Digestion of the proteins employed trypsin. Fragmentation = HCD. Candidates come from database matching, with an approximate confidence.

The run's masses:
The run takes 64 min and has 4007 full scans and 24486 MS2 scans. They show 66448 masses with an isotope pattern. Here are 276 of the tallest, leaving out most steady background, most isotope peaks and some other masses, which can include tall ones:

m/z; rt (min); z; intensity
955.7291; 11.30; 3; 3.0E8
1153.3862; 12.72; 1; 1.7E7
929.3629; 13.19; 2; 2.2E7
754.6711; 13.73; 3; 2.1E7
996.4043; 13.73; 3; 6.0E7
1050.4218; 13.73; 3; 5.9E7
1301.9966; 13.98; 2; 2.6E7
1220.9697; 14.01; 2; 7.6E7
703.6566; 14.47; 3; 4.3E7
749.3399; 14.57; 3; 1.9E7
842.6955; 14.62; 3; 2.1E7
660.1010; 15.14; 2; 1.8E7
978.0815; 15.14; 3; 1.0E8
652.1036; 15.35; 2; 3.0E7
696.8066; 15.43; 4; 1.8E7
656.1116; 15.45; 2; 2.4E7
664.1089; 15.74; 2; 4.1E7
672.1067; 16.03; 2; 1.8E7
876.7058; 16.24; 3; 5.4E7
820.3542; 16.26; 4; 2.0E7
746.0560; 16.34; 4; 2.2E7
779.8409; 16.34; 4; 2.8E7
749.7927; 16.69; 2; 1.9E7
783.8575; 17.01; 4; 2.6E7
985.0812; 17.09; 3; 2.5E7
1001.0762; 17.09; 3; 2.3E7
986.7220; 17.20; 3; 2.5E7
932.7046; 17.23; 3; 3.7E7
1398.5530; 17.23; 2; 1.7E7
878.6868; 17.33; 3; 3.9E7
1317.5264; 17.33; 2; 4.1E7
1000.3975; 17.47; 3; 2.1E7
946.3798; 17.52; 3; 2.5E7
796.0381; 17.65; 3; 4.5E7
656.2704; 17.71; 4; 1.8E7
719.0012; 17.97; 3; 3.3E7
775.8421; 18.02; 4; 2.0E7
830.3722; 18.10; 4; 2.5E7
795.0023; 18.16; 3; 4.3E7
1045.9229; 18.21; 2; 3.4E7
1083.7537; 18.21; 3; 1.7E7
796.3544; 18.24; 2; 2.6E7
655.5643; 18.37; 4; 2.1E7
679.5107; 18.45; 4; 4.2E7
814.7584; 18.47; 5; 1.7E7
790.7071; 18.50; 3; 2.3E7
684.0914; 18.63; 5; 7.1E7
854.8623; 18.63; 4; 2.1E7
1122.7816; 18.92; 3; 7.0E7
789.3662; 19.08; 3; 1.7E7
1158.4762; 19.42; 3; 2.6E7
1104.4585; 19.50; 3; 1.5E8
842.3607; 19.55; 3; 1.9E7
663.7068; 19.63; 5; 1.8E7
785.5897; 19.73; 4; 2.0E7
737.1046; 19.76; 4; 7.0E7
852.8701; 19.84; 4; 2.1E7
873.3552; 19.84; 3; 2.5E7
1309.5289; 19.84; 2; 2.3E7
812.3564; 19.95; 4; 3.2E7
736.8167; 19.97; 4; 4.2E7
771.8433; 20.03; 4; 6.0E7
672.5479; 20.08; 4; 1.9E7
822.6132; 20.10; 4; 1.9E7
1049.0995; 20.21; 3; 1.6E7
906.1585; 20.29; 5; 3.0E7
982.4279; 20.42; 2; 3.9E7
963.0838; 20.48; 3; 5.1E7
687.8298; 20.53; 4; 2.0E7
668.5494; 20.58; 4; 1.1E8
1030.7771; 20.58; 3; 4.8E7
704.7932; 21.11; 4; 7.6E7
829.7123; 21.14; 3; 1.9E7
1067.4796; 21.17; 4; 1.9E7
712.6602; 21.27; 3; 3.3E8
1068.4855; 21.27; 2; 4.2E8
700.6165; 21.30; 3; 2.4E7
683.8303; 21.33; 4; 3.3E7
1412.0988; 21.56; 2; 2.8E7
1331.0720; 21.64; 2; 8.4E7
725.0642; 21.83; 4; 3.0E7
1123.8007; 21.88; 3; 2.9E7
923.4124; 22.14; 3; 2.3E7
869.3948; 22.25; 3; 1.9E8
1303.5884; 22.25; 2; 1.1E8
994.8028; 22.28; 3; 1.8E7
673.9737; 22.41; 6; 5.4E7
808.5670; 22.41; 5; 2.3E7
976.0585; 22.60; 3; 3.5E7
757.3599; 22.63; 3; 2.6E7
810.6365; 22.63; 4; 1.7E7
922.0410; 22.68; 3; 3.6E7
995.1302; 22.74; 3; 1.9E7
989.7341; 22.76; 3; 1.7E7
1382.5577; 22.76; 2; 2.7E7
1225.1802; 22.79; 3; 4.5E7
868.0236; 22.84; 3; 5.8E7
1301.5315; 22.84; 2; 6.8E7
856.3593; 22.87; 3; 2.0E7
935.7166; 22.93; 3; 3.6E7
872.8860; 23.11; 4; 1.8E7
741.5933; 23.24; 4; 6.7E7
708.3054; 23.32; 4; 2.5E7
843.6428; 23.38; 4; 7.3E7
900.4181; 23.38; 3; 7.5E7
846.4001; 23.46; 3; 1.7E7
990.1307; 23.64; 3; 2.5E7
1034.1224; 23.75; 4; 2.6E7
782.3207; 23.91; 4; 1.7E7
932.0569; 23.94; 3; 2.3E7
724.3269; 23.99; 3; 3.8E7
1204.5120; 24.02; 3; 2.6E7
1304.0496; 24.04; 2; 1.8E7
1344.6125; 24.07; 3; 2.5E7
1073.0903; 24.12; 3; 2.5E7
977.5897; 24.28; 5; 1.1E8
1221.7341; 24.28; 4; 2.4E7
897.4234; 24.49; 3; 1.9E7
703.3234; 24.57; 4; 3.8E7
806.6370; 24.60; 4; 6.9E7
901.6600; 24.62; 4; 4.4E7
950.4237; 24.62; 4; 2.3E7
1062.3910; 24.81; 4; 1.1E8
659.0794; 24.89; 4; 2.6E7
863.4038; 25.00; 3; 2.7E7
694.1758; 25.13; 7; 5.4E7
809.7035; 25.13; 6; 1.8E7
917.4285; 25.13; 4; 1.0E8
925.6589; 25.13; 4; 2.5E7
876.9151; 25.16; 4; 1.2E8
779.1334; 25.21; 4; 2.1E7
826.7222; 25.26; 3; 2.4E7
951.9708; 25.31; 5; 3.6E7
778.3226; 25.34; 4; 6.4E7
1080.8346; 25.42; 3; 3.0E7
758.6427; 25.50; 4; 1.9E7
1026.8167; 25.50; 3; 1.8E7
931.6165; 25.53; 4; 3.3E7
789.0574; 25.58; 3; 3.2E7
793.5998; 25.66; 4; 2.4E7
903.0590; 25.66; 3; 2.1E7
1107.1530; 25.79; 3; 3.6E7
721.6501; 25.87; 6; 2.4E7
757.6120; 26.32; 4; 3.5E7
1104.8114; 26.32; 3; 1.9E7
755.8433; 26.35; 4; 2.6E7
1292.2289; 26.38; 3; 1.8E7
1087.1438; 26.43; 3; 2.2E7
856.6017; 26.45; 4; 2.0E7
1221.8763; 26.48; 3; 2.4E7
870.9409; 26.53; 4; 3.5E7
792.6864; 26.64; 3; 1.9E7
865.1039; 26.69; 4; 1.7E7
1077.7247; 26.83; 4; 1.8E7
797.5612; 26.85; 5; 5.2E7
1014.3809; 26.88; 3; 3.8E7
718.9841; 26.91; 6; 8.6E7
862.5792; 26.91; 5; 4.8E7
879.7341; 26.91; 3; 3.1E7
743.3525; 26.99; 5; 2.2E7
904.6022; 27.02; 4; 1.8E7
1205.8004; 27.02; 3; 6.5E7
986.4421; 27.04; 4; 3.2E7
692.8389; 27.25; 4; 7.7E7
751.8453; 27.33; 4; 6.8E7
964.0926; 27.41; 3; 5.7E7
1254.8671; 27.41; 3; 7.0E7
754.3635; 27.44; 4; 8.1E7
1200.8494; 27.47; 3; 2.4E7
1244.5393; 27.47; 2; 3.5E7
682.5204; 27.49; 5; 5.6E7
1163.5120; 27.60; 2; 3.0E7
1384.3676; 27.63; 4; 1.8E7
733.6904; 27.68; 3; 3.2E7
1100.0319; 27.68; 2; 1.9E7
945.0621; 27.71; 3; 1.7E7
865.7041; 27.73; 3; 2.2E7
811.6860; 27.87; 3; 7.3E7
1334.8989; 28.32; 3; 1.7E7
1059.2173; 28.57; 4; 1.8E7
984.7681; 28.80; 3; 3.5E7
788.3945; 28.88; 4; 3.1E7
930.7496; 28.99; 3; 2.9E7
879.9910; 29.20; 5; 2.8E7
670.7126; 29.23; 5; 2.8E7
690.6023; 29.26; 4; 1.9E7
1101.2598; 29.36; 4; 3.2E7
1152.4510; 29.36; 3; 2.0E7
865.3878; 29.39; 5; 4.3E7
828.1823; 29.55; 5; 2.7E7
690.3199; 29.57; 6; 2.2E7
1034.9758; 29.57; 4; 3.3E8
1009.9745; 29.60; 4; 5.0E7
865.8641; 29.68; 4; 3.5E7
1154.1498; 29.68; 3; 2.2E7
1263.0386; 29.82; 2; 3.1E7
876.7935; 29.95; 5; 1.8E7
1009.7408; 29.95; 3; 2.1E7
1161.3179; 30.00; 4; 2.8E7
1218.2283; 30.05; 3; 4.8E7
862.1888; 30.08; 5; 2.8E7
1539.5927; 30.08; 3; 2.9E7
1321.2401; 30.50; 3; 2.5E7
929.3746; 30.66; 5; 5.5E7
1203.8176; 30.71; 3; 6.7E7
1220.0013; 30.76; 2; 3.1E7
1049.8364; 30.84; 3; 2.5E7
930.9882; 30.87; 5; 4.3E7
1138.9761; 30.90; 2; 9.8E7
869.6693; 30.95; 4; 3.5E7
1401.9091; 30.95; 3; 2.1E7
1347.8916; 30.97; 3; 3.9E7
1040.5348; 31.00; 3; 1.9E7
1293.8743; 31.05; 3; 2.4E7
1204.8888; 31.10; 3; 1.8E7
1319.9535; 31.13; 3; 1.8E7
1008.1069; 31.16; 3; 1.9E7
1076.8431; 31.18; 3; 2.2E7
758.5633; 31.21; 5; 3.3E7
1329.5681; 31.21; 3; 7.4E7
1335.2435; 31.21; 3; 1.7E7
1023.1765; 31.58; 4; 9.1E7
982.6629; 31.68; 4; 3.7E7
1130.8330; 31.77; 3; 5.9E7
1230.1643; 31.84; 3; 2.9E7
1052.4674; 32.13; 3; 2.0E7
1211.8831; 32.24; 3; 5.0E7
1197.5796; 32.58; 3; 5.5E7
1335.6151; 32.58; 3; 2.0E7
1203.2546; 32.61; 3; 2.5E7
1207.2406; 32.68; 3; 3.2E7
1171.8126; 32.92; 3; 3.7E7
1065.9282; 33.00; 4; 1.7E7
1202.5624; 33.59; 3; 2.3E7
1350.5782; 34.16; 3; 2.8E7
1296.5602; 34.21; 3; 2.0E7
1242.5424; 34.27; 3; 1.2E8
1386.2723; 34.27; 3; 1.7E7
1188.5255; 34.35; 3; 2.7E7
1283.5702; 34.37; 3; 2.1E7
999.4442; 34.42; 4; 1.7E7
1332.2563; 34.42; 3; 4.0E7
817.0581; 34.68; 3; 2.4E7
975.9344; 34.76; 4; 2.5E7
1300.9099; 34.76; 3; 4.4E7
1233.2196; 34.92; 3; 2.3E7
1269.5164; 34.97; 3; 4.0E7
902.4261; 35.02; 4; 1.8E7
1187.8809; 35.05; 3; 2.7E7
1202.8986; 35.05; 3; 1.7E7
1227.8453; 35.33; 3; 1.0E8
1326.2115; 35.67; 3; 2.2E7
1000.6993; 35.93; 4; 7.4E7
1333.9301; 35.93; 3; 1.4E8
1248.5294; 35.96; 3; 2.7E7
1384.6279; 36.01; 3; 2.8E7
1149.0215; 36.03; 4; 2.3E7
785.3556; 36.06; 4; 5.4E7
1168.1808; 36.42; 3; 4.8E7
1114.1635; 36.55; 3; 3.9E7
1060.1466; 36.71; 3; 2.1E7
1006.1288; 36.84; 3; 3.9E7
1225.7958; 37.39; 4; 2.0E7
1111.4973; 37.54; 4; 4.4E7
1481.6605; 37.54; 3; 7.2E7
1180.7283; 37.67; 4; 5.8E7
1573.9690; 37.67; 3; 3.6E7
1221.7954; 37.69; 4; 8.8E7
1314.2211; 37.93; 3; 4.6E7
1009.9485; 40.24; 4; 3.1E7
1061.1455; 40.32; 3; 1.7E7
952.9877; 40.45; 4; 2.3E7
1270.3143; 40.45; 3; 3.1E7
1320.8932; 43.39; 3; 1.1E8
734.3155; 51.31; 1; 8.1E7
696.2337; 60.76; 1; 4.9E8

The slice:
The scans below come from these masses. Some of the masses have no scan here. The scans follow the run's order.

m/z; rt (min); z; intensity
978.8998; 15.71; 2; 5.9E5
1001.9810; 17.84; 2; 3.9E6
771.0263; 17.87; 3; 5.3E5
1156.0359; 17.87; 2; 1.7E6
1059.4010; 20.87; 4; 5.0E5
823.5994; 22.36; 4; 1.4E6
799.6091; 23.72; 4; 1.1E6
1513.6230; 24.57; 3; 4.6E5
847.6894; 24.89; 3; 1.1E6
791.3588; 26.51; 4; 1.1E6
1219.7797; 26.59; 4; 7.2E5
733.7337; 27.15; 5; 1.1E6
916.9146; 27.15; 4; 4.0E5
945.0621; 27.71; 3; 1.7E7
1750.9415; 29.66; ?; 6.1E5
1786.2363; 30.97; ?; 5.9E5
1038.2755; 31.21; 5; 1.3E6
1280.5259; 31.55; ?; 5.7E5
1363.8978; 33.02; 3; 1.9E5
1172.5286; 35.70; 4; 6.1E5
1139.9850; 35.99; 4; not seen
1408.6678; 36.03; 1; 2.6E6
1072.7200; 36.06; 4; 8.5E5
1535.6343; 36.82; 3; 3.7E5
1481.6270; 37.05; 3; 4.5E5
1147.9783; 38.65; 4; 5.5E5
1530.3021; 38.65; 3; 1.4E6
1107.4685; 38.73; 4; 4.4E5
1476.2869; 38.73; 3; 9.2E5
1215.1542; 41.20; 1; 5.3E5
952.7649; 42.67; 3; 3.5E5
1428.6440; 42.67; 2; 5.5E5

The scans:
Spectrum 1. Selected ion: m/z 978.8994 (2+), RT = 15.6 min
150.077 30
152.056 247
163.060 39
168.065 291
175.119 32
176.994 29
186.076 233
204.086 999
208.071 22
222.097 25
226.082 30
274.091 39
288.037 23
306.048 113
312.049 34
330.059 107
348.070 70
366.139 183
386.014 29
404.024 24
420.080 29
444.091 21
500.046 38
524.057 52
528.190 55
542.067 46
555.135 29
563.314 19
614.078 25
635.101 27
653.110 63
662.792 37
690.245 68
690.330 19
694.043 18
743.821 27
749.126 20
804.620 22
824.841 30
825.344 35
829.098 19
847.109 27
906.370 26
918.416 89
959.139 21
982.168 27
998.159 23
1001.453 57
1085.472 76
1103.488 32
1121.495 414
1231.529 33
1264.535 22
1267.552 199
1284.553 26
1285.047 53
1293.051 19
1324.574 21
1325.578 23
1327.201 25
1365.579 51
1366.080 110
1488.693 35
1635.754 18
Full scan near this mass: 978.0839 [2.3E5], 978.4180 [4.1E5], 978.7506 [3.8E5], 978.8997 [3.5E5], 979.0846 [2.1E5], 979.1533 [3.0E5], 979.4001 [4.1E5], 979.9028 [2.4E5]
Proposed sequence: N(HexNAc2Hex3Fuc1)NTNNWR (strong, 90%)
Interpreted peaks: 168.065 HexNAc-2H2O; 175.119 y1; 186.076 HexNAc-H2O; 204.086 HexNAc; 366.139 HexHexNAc; 528.190 Hex2HexNAc; 662.792 Y2 2+; 690.330 y5; 743.821 Y3 2+; 824.841 Y4 2+; 825.344 Y4 2+ 13C; 918.416 Y0; 1121.495 Y1; 1267.552 Y1+Fuc; 1324.574 Y2; 1325.578 Y2 13C

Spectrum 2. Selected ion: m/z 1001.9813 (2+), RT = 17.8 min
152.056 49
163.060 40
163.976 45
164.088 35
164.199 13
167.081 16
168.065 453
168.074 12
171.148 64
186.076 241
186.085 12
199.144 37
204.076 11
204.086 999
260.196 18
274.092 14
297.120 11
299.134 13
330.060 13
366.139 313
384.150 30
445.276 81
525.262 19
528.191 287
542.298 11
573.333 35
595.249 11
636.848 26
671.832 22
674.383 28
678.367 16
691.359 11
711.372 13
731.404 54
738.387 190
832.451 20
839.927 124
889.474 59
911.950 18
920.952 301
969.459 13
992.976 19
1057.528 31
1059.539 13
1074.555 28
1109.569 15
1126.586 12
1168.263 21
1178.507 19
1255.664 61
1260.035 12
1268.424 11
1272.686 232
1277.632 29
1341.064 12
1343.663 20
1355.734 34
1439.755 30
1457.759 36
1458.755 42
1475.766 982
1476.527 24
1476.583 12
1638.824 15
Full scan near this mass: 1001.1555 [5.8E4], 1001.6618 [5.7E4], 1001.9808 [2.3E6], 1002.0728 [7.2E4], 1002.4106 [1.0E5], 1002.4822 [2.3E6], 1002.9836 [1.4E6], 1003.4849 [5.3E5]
Proposed sequence: VVAN(HexNAc2Hex2)GTGTQGQLK (strong, 90%)
Interpreted peaks: 168.065 HexNAc-2H2O; 171.148 a2; 186.076 HexNAc-H2O; 186.085 internal-AN; 199.144 b2; 204.086 HexNAc; 260.196 y2; 366.139 HexHexNAc; 445.276 y4; 525.262 b6-NH3; 528.191 Hex2HexNAc; 542.298 b6; 573.333 y5; 636.848 Y0 2+; 674.383 y6; 731.404 y7; 738.387 Y1 2+; 832.451 y8; 839.927 Y2 2+; 889.474 y9; 920.952 Y3 2+; 1057.528 y11-NH3; 1074.555 y11; 1126.586 b12; 1272.686 Y0; 1475.766 Y1

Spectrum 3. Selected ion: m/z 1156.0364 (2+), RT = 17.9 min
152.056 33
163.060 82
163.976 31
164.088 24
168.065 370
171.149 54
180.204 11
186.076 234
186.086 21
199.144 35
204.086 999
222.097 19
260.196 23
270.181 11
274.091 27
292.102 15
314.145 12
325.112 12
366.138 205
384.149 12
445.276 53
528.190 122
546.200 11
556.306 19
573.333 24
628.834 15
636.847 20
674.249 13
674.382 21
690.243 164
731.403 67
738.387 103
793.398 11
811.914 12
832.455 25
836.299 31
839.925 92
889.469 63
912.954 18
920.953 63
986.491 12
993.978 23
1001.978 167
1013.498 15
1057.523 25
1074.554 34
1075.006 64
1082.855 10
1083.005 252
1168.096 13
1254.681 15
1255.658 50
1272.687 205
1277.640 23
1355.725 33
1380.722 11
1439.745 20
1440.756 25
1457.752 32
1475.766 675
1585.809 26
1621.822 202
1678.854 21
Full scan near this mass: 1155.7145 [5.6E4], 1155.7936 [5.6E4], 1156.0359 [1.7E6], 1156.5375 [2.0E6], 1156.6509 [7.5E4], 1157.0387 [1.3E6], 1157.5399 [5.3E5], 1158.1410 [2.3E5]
Proposed sequence: VVANGTGTQGQLK, glycosylated (about 1038 Da of glycan, composition uncertain) (strong, 90%)
Interpreted peaks: 168.065 HexNAc-2H2O; 171.149 a2; 186.076 HexNAc-H2O; 186.086 internal-AN; 199.144 b2; 204.086 HexNAc; 260.196 y2; 270.181 b3; 314.145 internal-QGQ; 366.138 HexHexNAc; 445.276 y4; 528.190 Hex2HexNAc; 556.306 y5-NH3; 573.333 y5; 636.847 Y0 2+; 674.382 y6; 731.403 y7; 738.387 Y1 2+; 832.455 y8; 839.925 Y2 2+; 889.469 y9; 912.954 Y2+Fuc 2+; 920.953 Y3 2+; 986.491 y10-NH3; 1001.978 Y4 2+; 1013.498 b11; 1057.523 y11-NH3; 1074.554 y11; 1083.005 Y5 2+; 1272.687 Y0; 1475.766 Y1; 1621.822 Y1+Fuc; 1678.854 Y2

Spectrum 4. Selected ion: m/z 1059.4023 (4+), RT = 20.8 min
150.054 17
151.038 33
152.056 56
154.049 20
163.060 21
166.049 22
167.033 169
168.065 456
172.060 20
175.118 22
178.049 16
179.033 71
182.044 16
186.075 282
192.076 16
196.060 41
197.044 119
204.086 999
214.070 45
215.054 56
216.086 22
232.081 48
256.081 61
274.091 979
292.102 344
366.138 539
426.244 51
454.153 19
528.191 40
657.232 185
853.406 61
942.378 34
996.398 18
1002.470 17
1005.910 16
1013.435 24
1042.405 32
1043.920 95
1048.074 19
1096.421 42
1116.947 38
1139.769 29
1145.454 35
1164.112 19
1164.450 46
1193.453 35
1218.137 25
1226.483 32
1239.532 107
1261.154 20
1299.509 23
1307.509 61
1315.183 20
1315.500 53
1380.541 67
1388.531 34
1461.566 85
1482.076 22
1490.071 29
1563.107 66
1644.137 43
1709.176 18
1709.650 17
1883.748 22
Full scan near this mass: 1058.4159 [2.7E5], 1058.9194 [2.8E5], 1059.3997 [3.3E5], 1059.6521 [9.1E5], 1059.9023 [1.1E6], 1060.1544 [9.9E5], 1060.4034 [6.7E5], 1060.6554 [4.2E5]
Proposed sequence: GPN(HexNAc4Hex5Fuc1NeuAc2)C(cam)SEPEC(cam)PGNC(cam)HLR (strong, 90%)
Interpreted peaks: 168.065 HexNAc-2H2O; 175.118 y1; 186.075 HexNAc-H2O; 204.086 HexNAc; 274.091 NeuAc-H2O; 292.102 NeuAc; 366.138 HexHexNAc; 528.191 Hex2HexNAc; 657.232 HexHexNAcNeuAc; 853.406 y7; 942.378 Y0 2+; 1013.435 y8; 1043.920 Y1 2+; 1116.947 Y1+Fuc 2+; 1145.454 Y2 2+; 1226.483 Y3 2+; 1239.532 y10; 1307.509 Y4 2+; 1388.531 Y5 2+; 1709.650 b15; 1883.748 Y0

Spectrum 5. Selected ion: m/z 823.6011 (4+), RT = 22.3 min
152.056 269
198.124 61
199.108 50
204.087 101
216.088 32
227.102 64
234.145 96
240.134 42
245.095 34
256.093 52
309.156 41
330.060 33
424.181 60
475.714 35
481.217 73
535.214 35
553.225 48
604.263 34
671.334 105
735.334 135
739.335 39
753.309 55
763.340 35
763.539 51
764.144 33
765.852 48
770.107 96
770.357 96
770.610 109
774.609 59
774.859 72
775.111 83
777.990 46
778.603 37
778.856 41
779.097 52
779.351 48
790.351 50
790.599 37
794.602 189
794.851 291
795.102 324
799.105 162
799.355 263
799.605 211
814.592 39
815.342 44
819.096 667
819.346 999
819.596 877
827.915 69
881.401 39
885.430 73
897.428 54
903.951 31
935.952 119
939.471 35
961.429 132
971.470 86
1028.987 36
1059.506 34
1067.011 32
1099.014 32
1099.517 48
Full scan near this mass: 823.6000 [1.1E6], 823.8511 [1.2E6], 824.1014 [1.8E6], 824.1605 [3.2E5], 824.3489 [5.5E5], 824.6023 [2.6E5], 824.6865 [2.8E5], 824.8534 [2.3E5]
Proposed sequence: EDS(ph)KEAEKS(ph)GEATDGARPQALPEPM(ox)QESK (weak, 55%); or EDS(ph)KEAEKS(ph)GEATDGARPQALPEP(ox)MQESK (very weak, 15%)
The site of the modification is ambiguous.
Interpreted peaks for the first candidate: 234.145 y2; 424.181 y7-NH3 2+; 481.217 y8 2+; 671.334 y6-CH4SO; 735.334 y6; 799.105 precursor-H3PO4 4+; 799.355 precursor-H3PO4 4+ 13C; 799.605 precursor-H3PO4 4+ 13C2; 819.096 precursor-H2O 4+; 819.346 precursor-NH3 4+; 819.596 precursor-NH3 4+ 13C; 827.915 y15 2+; 885.430 y16 2+; 897.428 y8-CH4SO; 903.951 y17-CH4SO 2+; 935.952 y17 2+; 939.471 y18-CH4SO 2+; 961.429 y8; 971.470 y18 2+; 1099.014 y21-H3PO4 2+; 1099.517 y21-H3PO4 2+ 13C

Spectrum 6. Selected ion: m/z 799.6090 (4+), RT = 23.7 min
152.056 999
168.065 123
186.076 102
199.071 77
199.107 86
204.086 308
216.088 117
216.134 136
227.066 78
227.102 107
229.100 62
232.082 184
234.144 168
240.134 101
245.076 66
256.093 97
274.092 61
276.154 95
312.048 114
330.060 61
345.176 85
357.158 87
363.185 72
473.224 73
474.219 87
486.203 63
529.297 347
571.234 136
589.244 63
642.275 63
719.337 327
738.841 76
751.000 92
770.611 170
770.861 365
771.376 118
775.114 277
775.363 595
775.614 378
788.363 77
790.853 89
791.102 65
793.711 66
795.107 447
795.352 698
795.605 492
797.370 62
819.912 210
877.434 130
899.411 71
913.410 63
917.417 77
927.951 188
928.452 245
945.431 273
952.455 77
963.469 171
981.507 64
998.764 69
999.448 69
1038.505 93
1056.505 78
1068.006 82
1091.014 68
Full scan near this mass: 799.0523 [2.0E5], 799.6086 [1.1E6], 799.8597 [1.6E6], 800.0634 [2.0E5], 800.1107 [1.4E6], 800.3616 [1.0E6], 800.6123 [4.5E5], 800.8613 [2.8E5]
Proposed sequence: EDSKEAEKS(ph)GEATDGARPQALPEPMQESK (strong, 85%)
Interpreted peaks: 216.134 y2-H2O; 227.066 b2-H2O; 234.144 y2; 245.076 b2; 345.176 y3-H2O; 357.158 internal-PMQ; 363.185 y3; 473.224 y8 2+; 474.219 y4-NH3; 486.203 internal-EPMQ; 589.244 b5; 642.275 b6-H2O; 719.337 y6; 751.000 b21 3+; 775.114 precursor-H3PO4 4+; 775.363 precursor-H3PO4 4+ 13C; 775.614 precursor-H3PO4 4+ 13C2; 795.107 precursor-H2O 4+; 795.352 precursor-NH3 4+; 795.605 precursor-NH3 4+ 13C; 819.912 y15 2+; 877.434 y16 2+; 899.411 b8-H2O; 917.417 b8; 927.951 y17 2+; 928.452 y17 2+ 13C; 945.431 y8; 963.469 y18 2+; 1056.505 y20 2+; 1091.014 y21-H3PO4 2+

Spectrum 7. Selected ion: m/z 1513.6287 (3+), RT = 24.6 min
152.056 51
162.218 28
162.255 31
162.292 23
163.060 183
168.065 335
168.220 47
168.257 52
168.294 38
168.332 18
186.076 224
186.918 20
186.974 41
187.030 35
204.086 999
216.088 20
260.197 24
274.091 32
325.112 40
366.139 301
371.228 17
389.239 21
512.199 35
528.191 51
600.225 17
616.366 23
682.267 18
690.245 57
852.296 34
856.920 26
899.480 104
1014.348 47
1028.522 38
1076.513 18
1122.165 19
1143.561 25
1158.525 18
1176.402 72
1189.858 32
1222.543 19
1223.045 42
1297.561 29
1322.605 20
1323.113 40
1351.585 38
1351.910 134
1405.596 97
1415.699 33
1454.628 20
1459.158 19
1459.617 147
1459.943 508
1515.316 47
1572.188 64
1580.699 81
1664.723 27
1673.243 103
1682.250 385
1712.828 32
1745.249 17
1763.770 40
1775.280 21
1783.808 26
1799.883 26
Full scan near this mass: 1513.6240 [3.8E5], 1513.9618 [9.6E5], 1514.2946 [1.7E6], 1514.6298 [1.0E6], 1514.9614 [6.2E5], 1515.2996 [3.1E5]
Proposed sequence: ENGTDTVQEEEESPAEGSKDEPGEQVELK plus an N-glycan near 1378 Da; its composition is open (strong, 90%)
Interpreted peaks: 168.065 HexNAc-2H2O; 186.076 HexNAc-H2O; 204.086 HexNAc; 260.197 y2; 366.139 HexHexNAc; 371.228 y3-H2O; 389.239 y3; 528.191 Hex2HexNAc; 600.225 b6-H2O; 616.366 y5; 856.920 y16 2+; 899.480 y8; 1028.522 y9; 1143.561 y10; 1158.525 y21 2+; 1222.543 y22 2+; 1223.045 y22 2+ 13C; 1297.561 Y4 3+; 1322.605 y24 2+; 1323.113 y24 2+ 13C; 1351.585 Y5 3+; 1351.910 Y5 3+ 13C; 1415.699 y13; 1459.158 y27 2+; 1580.699 Y0 2+; 1682.250 Y1 2+; 1712.828 y16; 1799.883 y17

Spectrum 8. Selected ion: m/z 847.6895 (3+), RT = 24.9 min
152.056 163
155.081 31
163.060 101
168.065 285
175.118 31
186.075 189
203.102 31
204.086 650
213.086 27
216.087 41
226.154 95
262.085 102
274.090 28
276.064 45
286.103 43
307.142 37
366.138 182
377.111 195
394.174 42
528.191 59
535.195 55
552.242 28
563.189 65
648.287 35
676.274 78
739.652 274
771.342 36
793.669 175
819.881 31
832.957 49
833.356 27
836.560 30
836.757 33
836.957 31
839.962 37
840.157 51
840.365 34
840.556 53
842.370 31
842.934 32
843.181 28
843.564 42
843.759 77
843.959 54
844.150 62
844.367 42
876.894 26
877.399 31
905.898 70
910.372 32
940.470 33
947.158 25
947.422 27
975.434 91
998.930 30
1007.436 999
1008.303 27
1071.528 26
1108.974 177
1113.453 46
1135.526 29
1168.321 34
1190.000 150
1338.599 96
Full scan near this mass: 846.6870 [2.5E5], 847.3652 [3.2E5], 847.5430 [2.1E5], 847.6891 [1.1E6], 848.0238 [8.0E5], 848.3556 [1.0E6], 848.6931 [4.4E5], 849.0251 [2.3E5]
Proposed sequence: TC(cam)DWLPKPN(HexNAc2Hex2)M(ox)SASC(cam)K (strong, 90%)
Interpreted peaks: 168.065 HexNAc-2H2O; 186.075 HexNAc-H2O; 204.086 HexNAc; 226.154 internal-PK; 262.085 b2; 276.064 internal-C(cam)D; 307.142 y2; 366.138 HexHexNAc; 377.111 b3; 394.174 y3; 528.191 Hex2HexNAc; 535.195 a4; 552.242 y5; 563.189 b4; 676.274 b5; 739.652 Y2 3+; 793.669 Y3 3+; 905.898 Y0 2+; 910.372 y8; 1007.436 Y1 2+; 1071.528 y10-CH4SO; 1108.974 Y2 2+; 1135.526 y10; 1190.000 Y3 2+

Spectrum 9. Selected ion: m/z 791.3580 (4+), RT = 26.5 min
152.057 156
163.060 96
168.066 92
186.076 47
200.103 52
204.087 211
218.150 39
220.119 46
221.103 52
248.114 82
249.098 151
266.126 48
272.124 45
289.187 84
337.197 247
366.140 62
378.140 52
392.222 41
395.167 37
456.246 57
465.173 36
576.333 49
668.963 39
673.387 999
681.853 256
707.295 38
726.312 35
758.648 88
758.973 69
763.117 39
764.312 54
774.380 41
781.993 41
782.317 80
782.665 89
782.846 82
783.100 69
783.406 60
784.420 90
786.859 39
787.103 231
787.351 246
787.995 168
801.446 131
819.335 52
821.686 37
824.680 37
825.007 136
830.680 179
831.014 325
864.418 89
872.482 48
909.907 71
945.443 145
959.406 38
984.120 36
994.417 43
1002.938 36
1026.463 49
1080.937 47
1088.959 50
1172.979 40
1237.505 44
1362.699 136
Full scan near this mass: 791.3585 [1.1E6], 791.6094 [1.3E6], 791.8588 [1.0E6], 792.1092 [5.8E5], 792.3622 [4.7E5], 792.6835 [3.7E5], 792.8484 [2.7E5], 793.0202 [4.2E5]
Proposed sequence: QHES(ph)KPDEWRLSSSADAN(deam)GNAQPSSLAAK (moderate, 80%); or QHES(ph)KPDEWRLSSSADANGN(deam)AQPSSLAAK (very weak, 5%)
Interpreted peaks for the first candidate: 200.103 internal-AQ; 218.150 y2; 248.114 b2-H2O; 249.098 b2-NH3; 266.126 b2; 272.124 internal-PSS; 289.187 y3; 337.197 y7 2+; 378.140 b3-NH3; 392.222 y8-H2O 2+; 395.167 b3; 456.246 internal-PSSLA; 576.333 y6; 673.387 y7; 707.295 b18 3+; 764.312 b20 3+; 784.420 y8-NH3; 786.859 precursor-H2O 4+; 787.103 precursor-NH3 4+; 787.351 b12 2+; 787.995 b21 3+; 801.446 y8; 830.680 b22 3+; 831.014 b22 3+ 13C; 872.482 y9; 994.417 b17-NH3 2+; 1088.959 b19 2+; 1172.979 b21-NH3 2+

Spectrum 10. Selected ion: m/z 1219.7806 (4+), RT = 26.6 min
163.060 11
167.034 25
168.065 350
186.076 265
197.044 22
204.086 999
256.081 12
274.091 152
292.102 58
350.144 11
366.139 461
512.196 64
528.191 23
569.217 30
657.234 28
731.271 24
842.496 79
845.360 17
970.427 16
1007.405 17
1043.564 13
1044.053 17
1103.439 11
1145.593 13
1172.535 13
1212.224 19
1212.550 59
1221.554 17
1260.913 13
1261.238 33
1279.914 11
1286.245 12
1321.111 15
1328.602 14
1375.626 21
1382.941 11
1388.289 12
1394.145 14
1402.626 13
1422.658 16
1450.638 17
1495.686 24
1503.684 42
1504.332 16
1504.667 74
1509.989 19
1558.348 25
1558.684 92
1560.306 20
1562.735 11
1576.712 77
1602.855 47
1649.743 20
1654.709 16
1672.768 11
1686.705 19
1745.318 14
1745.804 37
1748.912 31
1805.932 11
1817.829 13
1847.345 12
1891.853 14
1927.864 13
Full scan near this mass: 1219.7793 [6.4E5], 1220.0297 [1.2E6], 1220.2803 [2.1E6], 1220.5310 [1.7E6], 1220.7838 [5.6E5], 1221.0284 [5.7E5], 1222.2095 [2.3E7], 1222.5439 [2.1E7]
Proposed sequence: none found

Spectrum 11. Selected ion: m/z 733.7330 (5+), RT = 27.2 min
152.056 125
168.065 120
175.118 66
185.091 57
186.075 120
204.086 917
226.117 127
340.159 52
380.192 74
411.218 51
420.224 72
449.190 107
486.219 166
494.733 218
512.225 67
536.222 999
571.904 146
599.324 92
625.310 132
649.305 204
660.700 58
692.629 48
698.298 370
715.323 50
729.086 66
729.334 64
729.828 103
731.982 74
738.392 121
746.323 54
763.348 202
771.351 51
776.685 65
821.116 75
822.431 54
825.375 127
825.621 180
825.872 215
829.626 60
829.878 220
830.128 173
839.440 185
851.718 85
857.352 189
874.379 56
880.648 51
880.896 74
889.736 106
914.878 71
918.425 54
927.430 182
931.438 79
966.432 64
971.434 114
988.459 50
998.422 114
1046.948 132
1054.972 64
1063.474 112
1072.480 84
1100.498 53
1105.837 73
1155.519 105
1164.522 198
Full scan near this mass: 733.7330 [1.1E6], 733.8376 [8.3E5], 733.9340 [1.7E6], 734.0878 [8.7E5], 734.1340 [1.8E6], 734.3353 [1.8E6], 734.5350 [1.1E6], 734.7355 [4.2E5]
Proposed sequence: EFADDRHTC(cam)ILITPPANPC(cam)EDGSHTC(cam)APAGQAR (strong, 85%)
Interpreted peaks: 175.118 y1; 571.904 y16 3+; 599.324 y6; 698.298 y20 3+; 731.982 y21 3+; 857.352 y16 2+; 931.438 y9; 998.422 y19 2+; 1046.948 y20 2+; 1155.519 y11

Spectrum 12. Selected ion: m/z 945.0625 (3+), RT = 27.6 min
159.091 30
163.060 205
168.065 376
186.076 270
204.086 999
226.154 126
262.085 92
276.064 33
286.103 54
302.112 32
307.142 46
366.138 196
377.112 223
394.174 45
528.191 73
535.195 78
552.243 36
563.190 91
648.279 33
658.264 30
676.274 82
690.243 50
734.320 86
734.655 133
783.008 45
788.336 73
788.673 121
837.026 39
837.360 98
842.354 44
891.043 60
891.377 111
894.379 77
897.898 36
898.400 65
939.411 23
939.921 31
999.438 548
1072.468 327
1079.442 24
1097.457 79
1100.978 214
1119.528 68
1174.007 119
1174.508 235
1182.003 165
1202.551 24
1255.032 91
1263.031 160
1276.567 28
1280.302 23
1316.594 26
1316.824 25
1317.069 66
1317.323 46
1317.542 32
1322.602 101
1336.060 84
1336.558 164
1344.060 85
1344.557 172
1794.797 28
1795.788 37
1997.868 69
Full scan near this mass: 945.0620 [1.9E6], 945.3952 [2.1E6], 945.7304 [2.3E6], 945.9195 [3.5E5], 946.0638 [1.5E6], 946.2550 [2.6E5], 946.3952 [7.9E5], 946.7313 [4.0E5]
Proposed sequence: TC(cam)DWLPKPN(HexNAc2Hex3Fuc1)MSASC(cam)K (strong, 90%)
Interpreted peaks: 159.091 imm W; 168.065 HexNAc-2H2O; 186.076 HexNAc-H2O; 204.086 HexNAc; 226.154 internal-PK; 262.085 b2; 276.064 internal-C(cam)D; 302.112 internal-DW; 307.142 y2; 366.138 HexHexNAc; 377.112 b3; 394.174 y3; 528.191 Hex2HexNAc; 535.195 a4; 552.243 y5; 563.190 b4; 648.279 a5; 658.264 b5-H2O; 676.274 b5; 734.320 Y2 3+; 734.655 Y2 3+ 13C; 783.008 Y2+Fuc 3+; 788.336 Y3 3+; 788.673 Y3 3+ 13C; 842.354 Y4 3+; 894.379 y8; 897.898 Y0 2+; 898.400 Y0 2+ 13C; 999.438 Y1 2+; 1072.468 Y1+Fuc 2+; 1100.978 Y2 2+; 1119.528 y10; 1174.007 Y2+Fuc 2+; 1174.508 Y2+Fuc 2+ 13C; 1182.003 Y3 2+; 1263.031 Y4 2+; 1344.060 Y5 2+; 1344.557 Y5 2+ 13C; 1794.797 Y0; 1795.788 Y0 13C; 1997.868 Y1

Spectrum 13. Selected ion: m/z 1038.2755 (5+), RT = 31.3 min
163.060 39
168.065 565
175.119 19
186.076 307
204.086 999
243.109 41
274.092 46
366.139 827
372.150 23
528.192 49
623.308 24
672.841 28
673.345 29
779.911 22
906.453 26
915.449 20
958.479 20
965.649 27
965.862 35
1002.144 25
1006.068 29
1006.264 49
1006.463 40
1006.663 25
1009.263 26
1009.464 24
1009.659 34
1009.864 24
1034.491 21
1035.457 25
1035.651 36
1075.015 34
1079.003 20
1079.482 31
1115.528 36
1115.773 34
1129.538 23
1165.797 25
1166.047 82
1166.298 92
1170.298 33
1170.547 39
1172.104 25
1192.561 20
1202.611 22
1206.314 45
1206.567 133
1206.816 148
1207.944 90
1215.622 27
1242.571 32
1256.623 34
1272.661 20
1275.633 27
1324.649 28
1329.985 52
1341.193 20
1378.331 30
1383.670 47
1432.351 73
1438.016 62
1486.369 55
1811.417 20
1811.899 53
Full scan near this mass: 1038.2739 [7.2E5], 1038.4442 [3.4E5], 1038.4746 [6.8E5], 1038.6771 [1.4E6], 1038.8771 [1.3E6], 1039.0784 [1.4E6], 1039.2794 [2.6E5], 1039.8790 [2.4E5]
Proposed sequence: NQELEDNVHISPNGSIITIVGTRPSNHGTYR carrying about 1769 Da of N-glycan of unsettled composition (strong, 90%)
Interpreted peaks: 168.065 HexNAc-2H2O; 175.119 y1; 186.076 HexNAc-H2O; 204.086 HexNAc; 243.109 b2; 366.139 HexHexNAc; 372.150 b3; 528.192 Hex2HexNAc; 623.308 y11 2+; 672.841 y12 2+; 673.345 y12 2+ 13C; 779.911 y14 2+; 1079.482 b9; 1192.561 b10; 1207.944 Y1 3+; 1256.623 Y1+Fuc 3+; 1275.633 Y2 3+; 1383.670 Y4 3+

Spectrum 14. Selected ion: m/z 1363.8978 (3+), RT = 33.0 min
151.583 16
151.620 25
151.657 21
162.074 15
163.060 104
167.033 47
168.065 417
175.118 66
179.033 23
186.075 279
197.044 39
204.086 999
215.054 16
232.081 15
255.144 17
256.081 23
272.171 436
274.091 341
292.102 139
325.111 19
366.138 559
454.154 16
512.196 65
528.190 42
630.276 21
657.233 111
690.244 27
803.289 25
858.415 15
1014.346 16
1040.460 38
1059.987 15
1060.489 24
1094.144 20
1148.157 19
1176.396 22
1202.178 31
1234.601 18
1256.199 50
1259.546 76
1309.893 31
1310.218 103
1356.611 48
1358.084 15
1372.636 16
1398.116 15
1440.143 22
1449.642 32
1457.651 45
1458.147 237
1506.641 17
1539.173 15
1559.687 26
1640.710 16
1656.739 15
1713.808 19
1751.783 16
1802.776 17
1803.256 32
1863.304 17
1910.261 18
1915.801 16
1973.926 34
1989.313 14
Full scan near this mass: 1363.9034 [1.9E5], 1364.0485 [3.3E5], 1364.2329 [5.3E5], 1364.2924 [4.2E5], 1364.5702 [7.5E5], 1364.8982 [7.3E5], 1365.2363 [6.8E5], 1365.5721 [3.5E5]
Proposed sequence: unidentified

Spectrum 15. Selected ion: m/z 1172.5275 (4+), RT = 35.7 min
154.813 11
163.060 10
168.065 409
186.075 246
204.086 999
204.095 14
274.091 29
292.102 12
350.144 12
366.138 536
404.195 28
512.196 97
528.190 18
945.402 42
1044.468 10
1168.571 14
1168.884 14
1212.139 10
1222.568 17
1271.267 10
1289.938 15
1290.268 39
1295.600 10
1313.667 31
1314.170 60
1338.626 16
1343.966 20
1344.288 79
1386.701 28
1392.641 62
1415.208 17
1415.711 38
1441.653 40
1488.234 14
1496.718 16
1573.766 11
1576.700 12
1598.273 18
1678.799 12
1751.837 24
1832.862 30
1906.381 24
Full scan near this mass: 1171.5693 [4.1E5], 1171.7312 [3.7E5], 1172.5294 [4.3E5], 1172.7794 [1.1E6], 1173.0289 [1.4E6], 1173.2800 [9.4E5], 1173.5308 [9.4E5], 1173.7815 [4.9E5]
Proposed sequence: unassigned

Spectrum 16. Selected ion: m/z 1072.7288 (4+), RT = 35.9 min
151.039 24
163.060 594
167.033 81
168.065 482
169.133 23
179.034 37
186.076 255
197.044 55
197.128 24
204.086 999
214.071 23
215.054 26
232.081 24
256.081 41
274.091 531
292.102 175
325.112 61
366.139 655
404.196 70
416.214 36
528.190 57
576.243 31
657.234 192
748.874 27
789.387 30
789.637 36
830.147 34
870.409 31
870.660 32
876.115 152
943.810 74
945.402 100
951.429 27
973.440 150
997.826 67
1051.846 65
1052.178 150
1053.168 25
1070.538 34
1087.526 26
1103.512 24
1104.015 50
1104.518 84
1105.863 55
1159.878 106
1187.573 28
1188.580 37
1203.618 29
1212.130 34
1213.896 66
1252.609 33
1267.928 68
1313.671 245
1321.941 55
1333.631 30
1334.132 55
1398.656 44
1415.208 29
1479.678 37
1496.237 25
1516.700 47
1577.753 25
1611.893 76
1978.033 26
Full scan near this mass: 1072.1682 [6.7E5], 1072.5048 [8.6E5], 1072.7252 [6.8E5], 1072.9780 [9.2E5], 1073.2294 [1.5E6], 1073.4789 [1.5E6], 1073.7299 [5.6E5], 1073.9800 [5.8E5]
Proposed sequence: unassigned

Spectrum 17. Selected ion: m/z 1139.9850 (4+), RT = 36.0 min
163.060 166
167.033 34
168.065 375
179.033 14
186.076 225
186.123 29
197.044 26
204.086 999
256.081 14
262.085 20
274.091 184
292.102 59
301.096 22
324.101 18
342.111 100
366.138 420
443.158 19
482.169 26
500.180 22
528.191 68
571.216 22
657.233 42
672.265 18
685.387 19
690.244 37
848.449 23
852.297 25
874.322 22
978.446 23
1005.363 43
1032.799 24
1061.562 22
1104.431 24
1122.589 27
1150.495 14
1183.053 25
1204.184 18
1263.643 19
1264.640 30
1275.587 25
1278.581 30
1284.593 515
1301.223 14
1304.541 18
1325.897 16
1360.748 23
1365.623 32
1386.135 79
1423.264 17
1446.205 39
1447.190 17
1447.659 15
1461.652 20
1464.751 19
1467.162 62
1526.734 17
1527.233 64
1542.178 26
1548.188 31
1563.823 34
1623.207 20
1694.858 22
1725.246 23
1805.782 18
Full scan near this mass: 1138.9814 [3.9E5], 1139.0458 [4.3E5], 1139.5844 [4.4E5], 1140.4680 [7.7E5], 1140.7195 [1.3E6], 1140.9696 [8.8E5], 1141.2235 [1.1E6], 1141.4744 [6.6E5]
Proposed sequence: STGKPTLYNVSLVMSDTAGTC(cam)Y, glycosylated (about 2191 Da of glycan, composition uncertain), taking the precursor as the M+1 isotope peak (strong, 90%)
Interpreted peaks: 168.065 HexNAc-2H2O; 186.076 HexNAc-H2O; 186.123 internal-GK; 204.086 HexNAc; 262.085 internal-TC(cam); 324.101 y2-H2O; 342.111 y2; 366.138 HexHexNAc; 443.158 y3; 482.169 y4-H2O; 500.180 y4; 528.191 Hex2HexNAc; 571.216 y5; 672.265 y6; 685.387 b7; 848.449 b8; 874.322 y8; 978.446 Y3 3+; 1005.363 y9; 1061.562 b10; 1104.431 y10; 1183.053 Y0 2+; 1284.593 Y1 2+; 1304.541 y12; 1360.748 b13; 1386.135 Y2 2+; 1467.162 Y3 2+; 1548.188 Y4 2+

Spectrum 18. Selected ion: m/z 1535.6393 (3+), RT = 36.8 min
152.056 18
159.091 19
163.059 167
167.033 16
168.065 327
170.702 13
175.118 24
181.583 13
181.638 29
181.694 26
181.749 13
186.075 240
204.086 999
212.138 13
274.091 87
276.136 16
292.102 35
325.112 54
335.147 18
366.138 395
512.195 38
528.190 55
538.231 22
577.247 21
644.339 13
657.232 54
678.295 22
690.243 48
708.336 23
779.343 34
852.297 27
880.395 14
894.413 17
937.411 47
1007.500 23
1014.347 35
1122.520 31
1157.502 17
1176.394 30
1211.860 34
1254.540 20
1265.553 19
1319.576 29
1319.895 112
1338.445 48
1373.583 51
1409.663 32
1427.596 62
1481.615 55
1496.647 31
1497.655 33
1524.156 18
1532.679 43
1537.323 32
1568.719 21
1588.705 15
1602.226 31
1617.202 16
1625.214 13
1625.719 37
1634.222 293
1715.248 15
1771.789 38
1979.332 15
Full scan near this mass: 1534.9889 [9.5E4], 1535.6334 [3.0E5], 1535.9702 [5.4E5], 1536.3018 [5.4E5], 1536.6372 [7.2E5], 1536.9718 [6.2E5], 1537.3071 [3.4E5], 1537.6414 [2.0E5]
Proposed sequence: M(ox)KFDGLWIDMNEPSSFVNGTTTNQC(cam)R, glycosylated (about 1541 Da of glycan, composition uncertain) (strong, 90%)
Interpreted peaks: 159.091 imm W; 168.065 HexNAc-2H2O; 175.118 y1; 186.075 HexNAc-H2O; 204.086 HexNAc; 212.138 b2-CH4SO; 276.136 b2; 335.147 y2; 366.138 HexHexNAc; 528.190 Hex2HexNAc; 538.231 b4; 577.247 y4; 644.339 b6-CH4SO; 678.295 y5; 708.336 b6; 779.343 y6; 880.395 y7; 894.413 b7; 937.411 y8; 1007.500 b8; 1122.520 b9; 1157.502 Y2 3+; 1496.647 b12; 1497.655 b12 13C; 1532.679 Y0 2+; 1634.222 Y1 2+

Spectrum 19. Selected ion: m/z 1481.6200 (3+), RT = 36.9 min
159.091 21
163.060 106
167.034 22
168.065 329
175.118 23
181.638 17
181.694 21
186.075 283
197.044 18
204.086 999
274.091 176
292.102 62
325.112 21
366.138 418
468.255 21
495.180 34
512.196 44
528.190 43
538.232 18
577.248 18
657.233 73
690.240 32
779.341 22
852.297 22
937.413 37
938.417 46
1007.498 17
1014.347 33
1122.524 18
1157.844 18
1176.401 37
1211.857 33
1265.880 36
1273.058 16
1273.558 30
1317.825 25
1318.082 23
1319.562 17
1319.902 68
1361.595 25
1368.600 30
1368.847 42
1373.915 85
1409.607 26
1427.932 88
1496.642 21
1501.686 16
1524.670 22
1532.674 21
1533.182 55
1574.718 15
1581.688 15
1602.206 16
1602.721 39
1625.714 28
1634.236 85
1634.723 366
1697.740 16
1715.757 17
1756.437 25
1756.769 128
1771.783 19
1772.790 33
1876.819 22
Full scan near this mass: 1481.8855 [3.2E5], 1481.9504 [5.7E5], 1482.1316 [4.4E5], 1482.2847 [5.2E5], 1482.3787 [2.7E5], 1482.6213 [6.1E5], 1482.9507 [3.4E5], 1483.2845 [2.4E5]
Proposed sequence: M(ox)KFDGLWIDMNEPSSFVNGTTTNQC(cam)R carrying about 1378 Da of N-glycan of unsettled composition (strong, 90%)
Interpreted peaks: 159.091 imm W; 168.065 HexNAc-2H2O; 175.118 y1; 186.075 HexNAc-H2O; 204.086 HexNAc; 366.138 HexHexNAc; 528.190 Hex2HexNAc; 538.232 b4; 577.248 y4; 779.341 y6; 937.413 y8; 1007.498 b8; 1122.524 b9; 1319.562 Y5 3+; 1319.902 Y5 3+ 13C; 1496.642 b12; 1532.674 Y0 2+; 1533.182 Y0 2+ 13C; 1697.740 y15

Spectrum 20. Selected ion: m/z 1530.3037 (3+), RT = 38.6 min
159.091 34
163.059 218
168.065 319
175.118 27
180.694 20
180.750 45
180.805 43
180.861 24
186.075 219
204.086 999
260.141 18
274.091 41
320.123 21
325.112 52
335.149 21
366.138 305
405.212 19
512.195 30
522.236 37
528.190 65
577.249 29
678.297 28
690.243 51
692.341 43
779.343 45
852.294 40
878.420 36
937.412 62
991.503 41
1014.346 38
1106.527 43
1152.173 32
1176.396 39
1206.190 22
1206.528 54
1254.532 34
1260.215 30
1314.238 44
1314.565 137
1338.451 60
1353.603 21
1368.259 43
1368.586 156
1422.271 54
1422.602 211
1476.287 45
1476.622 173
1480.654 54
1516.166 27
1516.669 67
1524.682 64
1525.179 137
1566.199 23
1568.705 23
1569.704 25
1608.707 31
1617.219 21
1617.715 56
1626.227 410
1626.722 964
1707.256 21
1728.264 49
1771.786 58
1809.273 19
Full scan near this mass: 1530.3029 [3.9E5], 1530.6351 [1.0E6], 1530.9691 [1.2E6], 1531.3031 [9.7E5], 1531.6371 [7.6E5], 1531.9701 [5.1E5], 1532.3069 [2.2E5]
Proposed sequence: MKFDGLWIDMNEPSSFVNGTTTNQC(cam)R, glycosylated (about 1541 Da of glycan, composition uncertain) (strong, 90%)
Interpreted peaks: 159.091 imm W; 168.065 HexNAc-2H2O; 175.118 y1; 186.075 HexNAc-H2O; 204.086 HexNAc; 260.141 b2; 320.123 internal-FDG; 335.149 y2; 366.138 HexHexNAc; 522.236 b4; 528.190 Hex2HexNAc; 577.249 y4; 678.297 y5; 692.341 b6; 779.343 y6; 878.420 b7; 937.412 y8; 991.503 b8; 1106.527 b9; 1152.173 Y2 3+; 1206.190 Y3 3+; 1206.528 Y3 3+ 13C; 1260.215 Y4 3+; 1314.238 Y5 3+; 1314.565 Y5 3+ 13C; 1480.654 b12; 1524.682 Y0 2+; 1525.179 Y0 2+ 13C; 1568.705 y14; 1569.704 y14 13C; 1626.227 Y1 2+; 1626.722 Y1 2+ 13C

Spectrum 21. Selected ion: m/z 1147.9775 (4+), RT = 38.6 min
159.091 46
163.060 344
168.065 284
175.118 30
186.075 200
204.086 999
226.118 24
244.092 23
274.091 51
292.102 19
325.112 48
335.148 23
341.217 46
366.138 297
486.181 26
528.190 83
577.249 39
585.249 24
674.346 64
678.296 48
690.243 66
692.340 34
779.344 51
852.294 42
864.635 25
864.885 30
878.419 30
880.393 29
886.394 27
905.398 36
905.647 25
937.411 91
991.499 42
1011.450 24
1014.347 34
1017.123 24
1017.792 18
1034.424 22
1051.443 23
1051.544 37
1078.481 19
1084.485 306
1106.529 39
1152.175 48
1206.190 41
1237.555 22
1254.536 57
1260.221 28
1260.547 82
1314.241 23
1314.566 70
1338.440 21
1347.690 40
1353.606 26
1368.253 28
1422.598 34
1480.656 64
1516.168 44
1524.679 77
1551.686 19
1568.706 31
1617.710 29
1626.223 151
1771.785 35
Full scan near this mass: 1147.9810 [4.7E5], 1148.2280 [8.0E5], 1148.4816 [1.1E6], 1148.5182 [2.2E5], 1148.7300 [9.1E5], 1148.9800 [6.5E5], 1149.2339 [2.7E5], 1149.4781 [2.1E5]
Proposed sequence: MKFDGLWIDMNEPSSFVNGTTTNQC(cam)R plus an N-glycan near 1541 Da; its composition is open (strong, 90%)
Interpreted peaks: 159.091 imm W; 168.065 HexNAc-2H2O; 175.118 y1; 186.075 HexNAc-H2O; 204.086 HexNAc; 244.092 internal-NE; 335.148 y2; 366.138 HexHexNAc; 528.190 Hex2HexNAc; 577.249 y4; 678.296 y5; 692.340 b6; 779.344 y6; 878.419 b7; 880.393 y7; 937.411 y8; 991.499 b8; 1034.424 y9-NH3; 1084.485 Y1 3+; 1106.529 b9; 1152.175 Y2 3+; 1206.190 Y3 3+; 1480.656 b12; 1524.679 Y0 2+; 1551.686 y14-NH3; 1568.706 y14; 1626.223 Y1 2+

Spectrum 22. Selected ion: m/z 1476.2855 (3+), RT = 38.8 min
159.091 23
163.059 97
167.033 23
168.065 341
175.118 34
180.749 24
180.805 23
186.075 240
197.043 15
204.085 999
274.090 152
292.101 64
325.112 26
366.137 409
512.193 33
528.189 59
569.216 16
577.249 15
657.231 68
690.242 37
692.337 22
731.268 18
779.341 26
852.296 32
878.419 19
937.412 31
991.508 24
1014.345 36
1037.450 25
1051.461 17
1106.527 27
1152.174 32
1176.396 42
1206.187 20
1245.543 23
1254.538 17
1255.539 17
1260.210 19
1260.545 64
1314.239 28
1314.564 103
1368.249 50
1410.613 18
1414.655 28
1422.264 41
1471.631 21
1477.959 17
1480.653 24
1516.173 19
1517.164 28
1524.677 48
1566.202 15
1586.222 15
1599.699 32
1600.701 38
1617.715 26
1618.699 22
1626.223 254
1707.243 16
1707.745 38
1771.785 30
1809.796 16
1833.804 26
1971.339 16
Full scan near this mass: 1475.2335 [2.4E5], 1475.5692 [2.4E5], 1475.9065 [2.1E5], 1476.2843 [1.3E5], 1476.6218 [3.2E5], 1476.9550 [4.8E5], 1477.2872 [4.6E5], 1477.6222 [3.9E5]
Proposed sequence: MKFDGLWIDMNEPSSFVNGTTTNQC(cam)R with an N-glycan of about 1378 Da, composition not settled (strong, 90%)
Interpreted peaks: 159.091 imm W; 168.065 HexNAc-2H2O; 175.118 y1; 186.075 HexNAc-H2O; 204.085 HexNAc; 366.137 HexHexNAc; 528.189 Hex2HexNAc; 577.249 y4; 692.337 b6; 779.341 y6; 878.419 b7; 937.412 y8; 991.508 b8; 1051.461 y9; 1106.527 b9; 1152.174 Y2 3+; 1206.187 Y3 3+; 1255.539 y22-NH3 2+; 1260.210 Y4 3+; 1260.545 Y4 3+ 13C; 1314.239 Y5 3+; 1314.564 Y5 3+ 13C; 1480.653 b12; 1524.677 Y0 2+; 1626.223 Y1 2+

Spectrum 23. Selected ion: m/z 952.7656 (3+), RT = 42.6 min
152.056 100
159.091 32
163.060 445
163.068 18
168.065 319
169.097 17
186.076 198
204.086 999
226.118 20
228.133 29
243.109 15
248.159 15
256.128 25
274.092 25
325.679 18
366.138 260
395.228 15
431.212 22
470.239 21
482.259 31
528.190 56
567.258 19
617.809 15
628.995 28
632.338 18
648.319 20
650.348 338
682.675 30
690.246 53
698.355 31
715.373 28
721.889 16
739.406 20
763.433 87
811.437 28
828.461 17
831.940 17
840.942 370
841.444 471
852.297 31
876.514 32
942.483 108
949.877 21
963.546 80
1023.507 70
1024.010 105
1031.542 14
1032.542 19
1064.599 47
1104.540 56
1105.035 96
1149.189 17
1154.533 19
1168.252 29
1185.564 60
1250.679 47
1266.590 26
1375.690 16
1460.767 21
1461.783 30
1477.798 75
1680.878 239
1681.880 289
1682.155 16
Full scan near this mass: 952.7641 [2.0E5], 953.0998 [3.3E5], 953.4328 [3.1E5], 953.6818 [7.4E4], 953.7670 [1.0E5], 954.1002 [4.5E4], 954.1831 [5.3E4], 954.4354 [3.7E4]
Proposed sequence: LN(HexNAc2Hex6)WTSLLPASFTK (strong, 90%)
Interpreted peaks: 159.091 imm W; 168.065 HexNAc-2H2O; 169.097 internal-PA; 186.076 HexNAc-H2O; 204.086 HexNAc; 228.133 b2; 248.159 y2; 256.128 internal-PAS; 325.679 y6 2+; 366.138 HexHexNAc; 395.228 y3; 482.259 y4; 528.190 Hex2HexNAc; 632.338 y6-H2O; 650.348 y6; 682.675 Y3 3+; 698.355 b6-NH3; 715.373 b6; 739.406 Y0 2+; 763.433 y7; 811.437 b7-NH3; 828.461 b7; 840.942 Y1 2+; 841.444 Y1 2+ 13C; 876.514 y8; 942.483 Y2 2+; 963.546 y9; 1023.507 Y3 2+; 1024.010 Y3 2+ 13C; 1064.599 y10; 1104.540 Y4 2+; 1105.035 Y4 2+ 13C; 1185.564 Y5 2+; 1250.679 y11; 1477.798 Y0; 1680.878 Y1; 1681.880 Y1 13C

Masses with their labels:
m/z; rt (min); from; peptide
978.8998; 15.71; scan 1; N(HexNAc2Hex3Fuc1)NTNNWR
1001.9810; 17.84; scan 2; VVAN(HexNAc2Hex2)GTGTQGQLK
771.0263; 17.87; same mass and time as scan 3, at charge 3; VVANGTGTQGQLK plus an N-glycan near 1038 Da; its composition is open
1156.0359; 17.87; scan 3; VVANGTGTQGQLK carrying about 1038 Da of N-glycan of unsettled composition
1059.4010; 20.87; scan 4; GPN(HexNAc4Hex5Fuc1NeuAc2)C(cam)SEPEC(cam)PGNC(cam)HLR
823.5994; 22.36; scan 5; EDS(ph)KEAEKS(ph)GEATDGARPQALPEPM(ox)QESK (uncertain)
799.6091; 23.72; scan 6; EDSKEAEKS(ph)GEATDGARPQALPEPMQESK
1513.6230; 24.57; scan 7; ENGTDTVQEEEESPAEGSKDEPGEQVELK plus an N-glycan near 1378 Da; its composition is open
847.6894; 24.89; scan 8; TC(cam)DWLPKPN(HexNAc2Hex2)M(ox)SASC(cam)K
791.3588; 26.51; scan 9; QHES(ph)KPDEWRLSSSADAN(deam)GNAQPSSLAAK (uncertain)
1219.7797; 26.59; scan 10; not assigned
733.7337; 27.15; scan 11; EFADDRHTC(cam)ILITPPANPC(cam)EDGSHTC(cam)APAGQAR
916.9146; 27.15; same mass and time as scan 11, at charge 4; EFADDRHTC(cam)ILITPPANPC(cam)EDGSHTC(cam)APAGQAR
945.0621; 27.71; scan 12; TC(cam)DWLPKPN(HexNAc2Hex3Fuc1)MSASC(cam)K
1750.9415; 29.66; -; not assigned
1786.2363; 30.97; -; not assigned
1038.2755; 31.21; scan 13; NQELEDNVHISPNGSIITIVGTRPSNHGTYR plus an N-glycan near 1769 Da; its composition is open
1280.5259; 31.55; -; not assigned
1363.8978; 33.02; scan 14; not assigned
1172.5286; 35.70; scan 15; not assigned
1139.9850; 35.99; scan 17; STGKPTLYNVSLVMSDTAGTC(cam)Y plus an N-glycan near 2191 Da; its composition is open, taking the precursor as the M+1 isotope peak
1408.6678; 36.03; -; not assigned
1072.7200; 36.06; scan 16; not assigned
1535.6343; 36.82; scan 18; M(ox)KFDGLWIDMNEPSSFVNGTTTNQC(cam)R carrying about 1541 Da of N-glycan of unsettled composition
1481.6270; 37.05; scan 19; M(ox)KFDGLWIDMNEPSSFVNGTTTNQC(cam)R, glycosylated (about 1378 Da of glycan, composition uncertain)
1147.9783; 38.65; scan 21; MKFDGLWIDMNEPSSFVNGTTTNQC(cam)R plus an N-glycan near 1541 Da; its composition is open
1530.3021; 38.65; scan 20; MKFDGLWIDMNEPSSFVNGTTTNQC(cam)R carrying about 1541 Da of N-glycan of unsettled composition
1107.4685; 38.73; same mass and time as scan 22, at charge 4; MKFDGLWIDMNEPSSFVNGTTTNQC(cam)R, glycosylated (about 1378 Da of glycan, composition uncertain)
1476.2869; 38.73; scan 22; MKFDGLWIDMNEPSSFVNGTTTNQC(cam)R, glycosylated (about 1378 Da of glycan, composition uncertain)
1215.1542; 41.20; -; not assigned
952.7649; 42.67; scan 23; LN(HexNAc2Hex6)WTSLLPASFTK
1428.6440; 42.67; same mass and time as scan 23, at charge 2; LN(HexNAc2Hex6)WTSLLPASFTK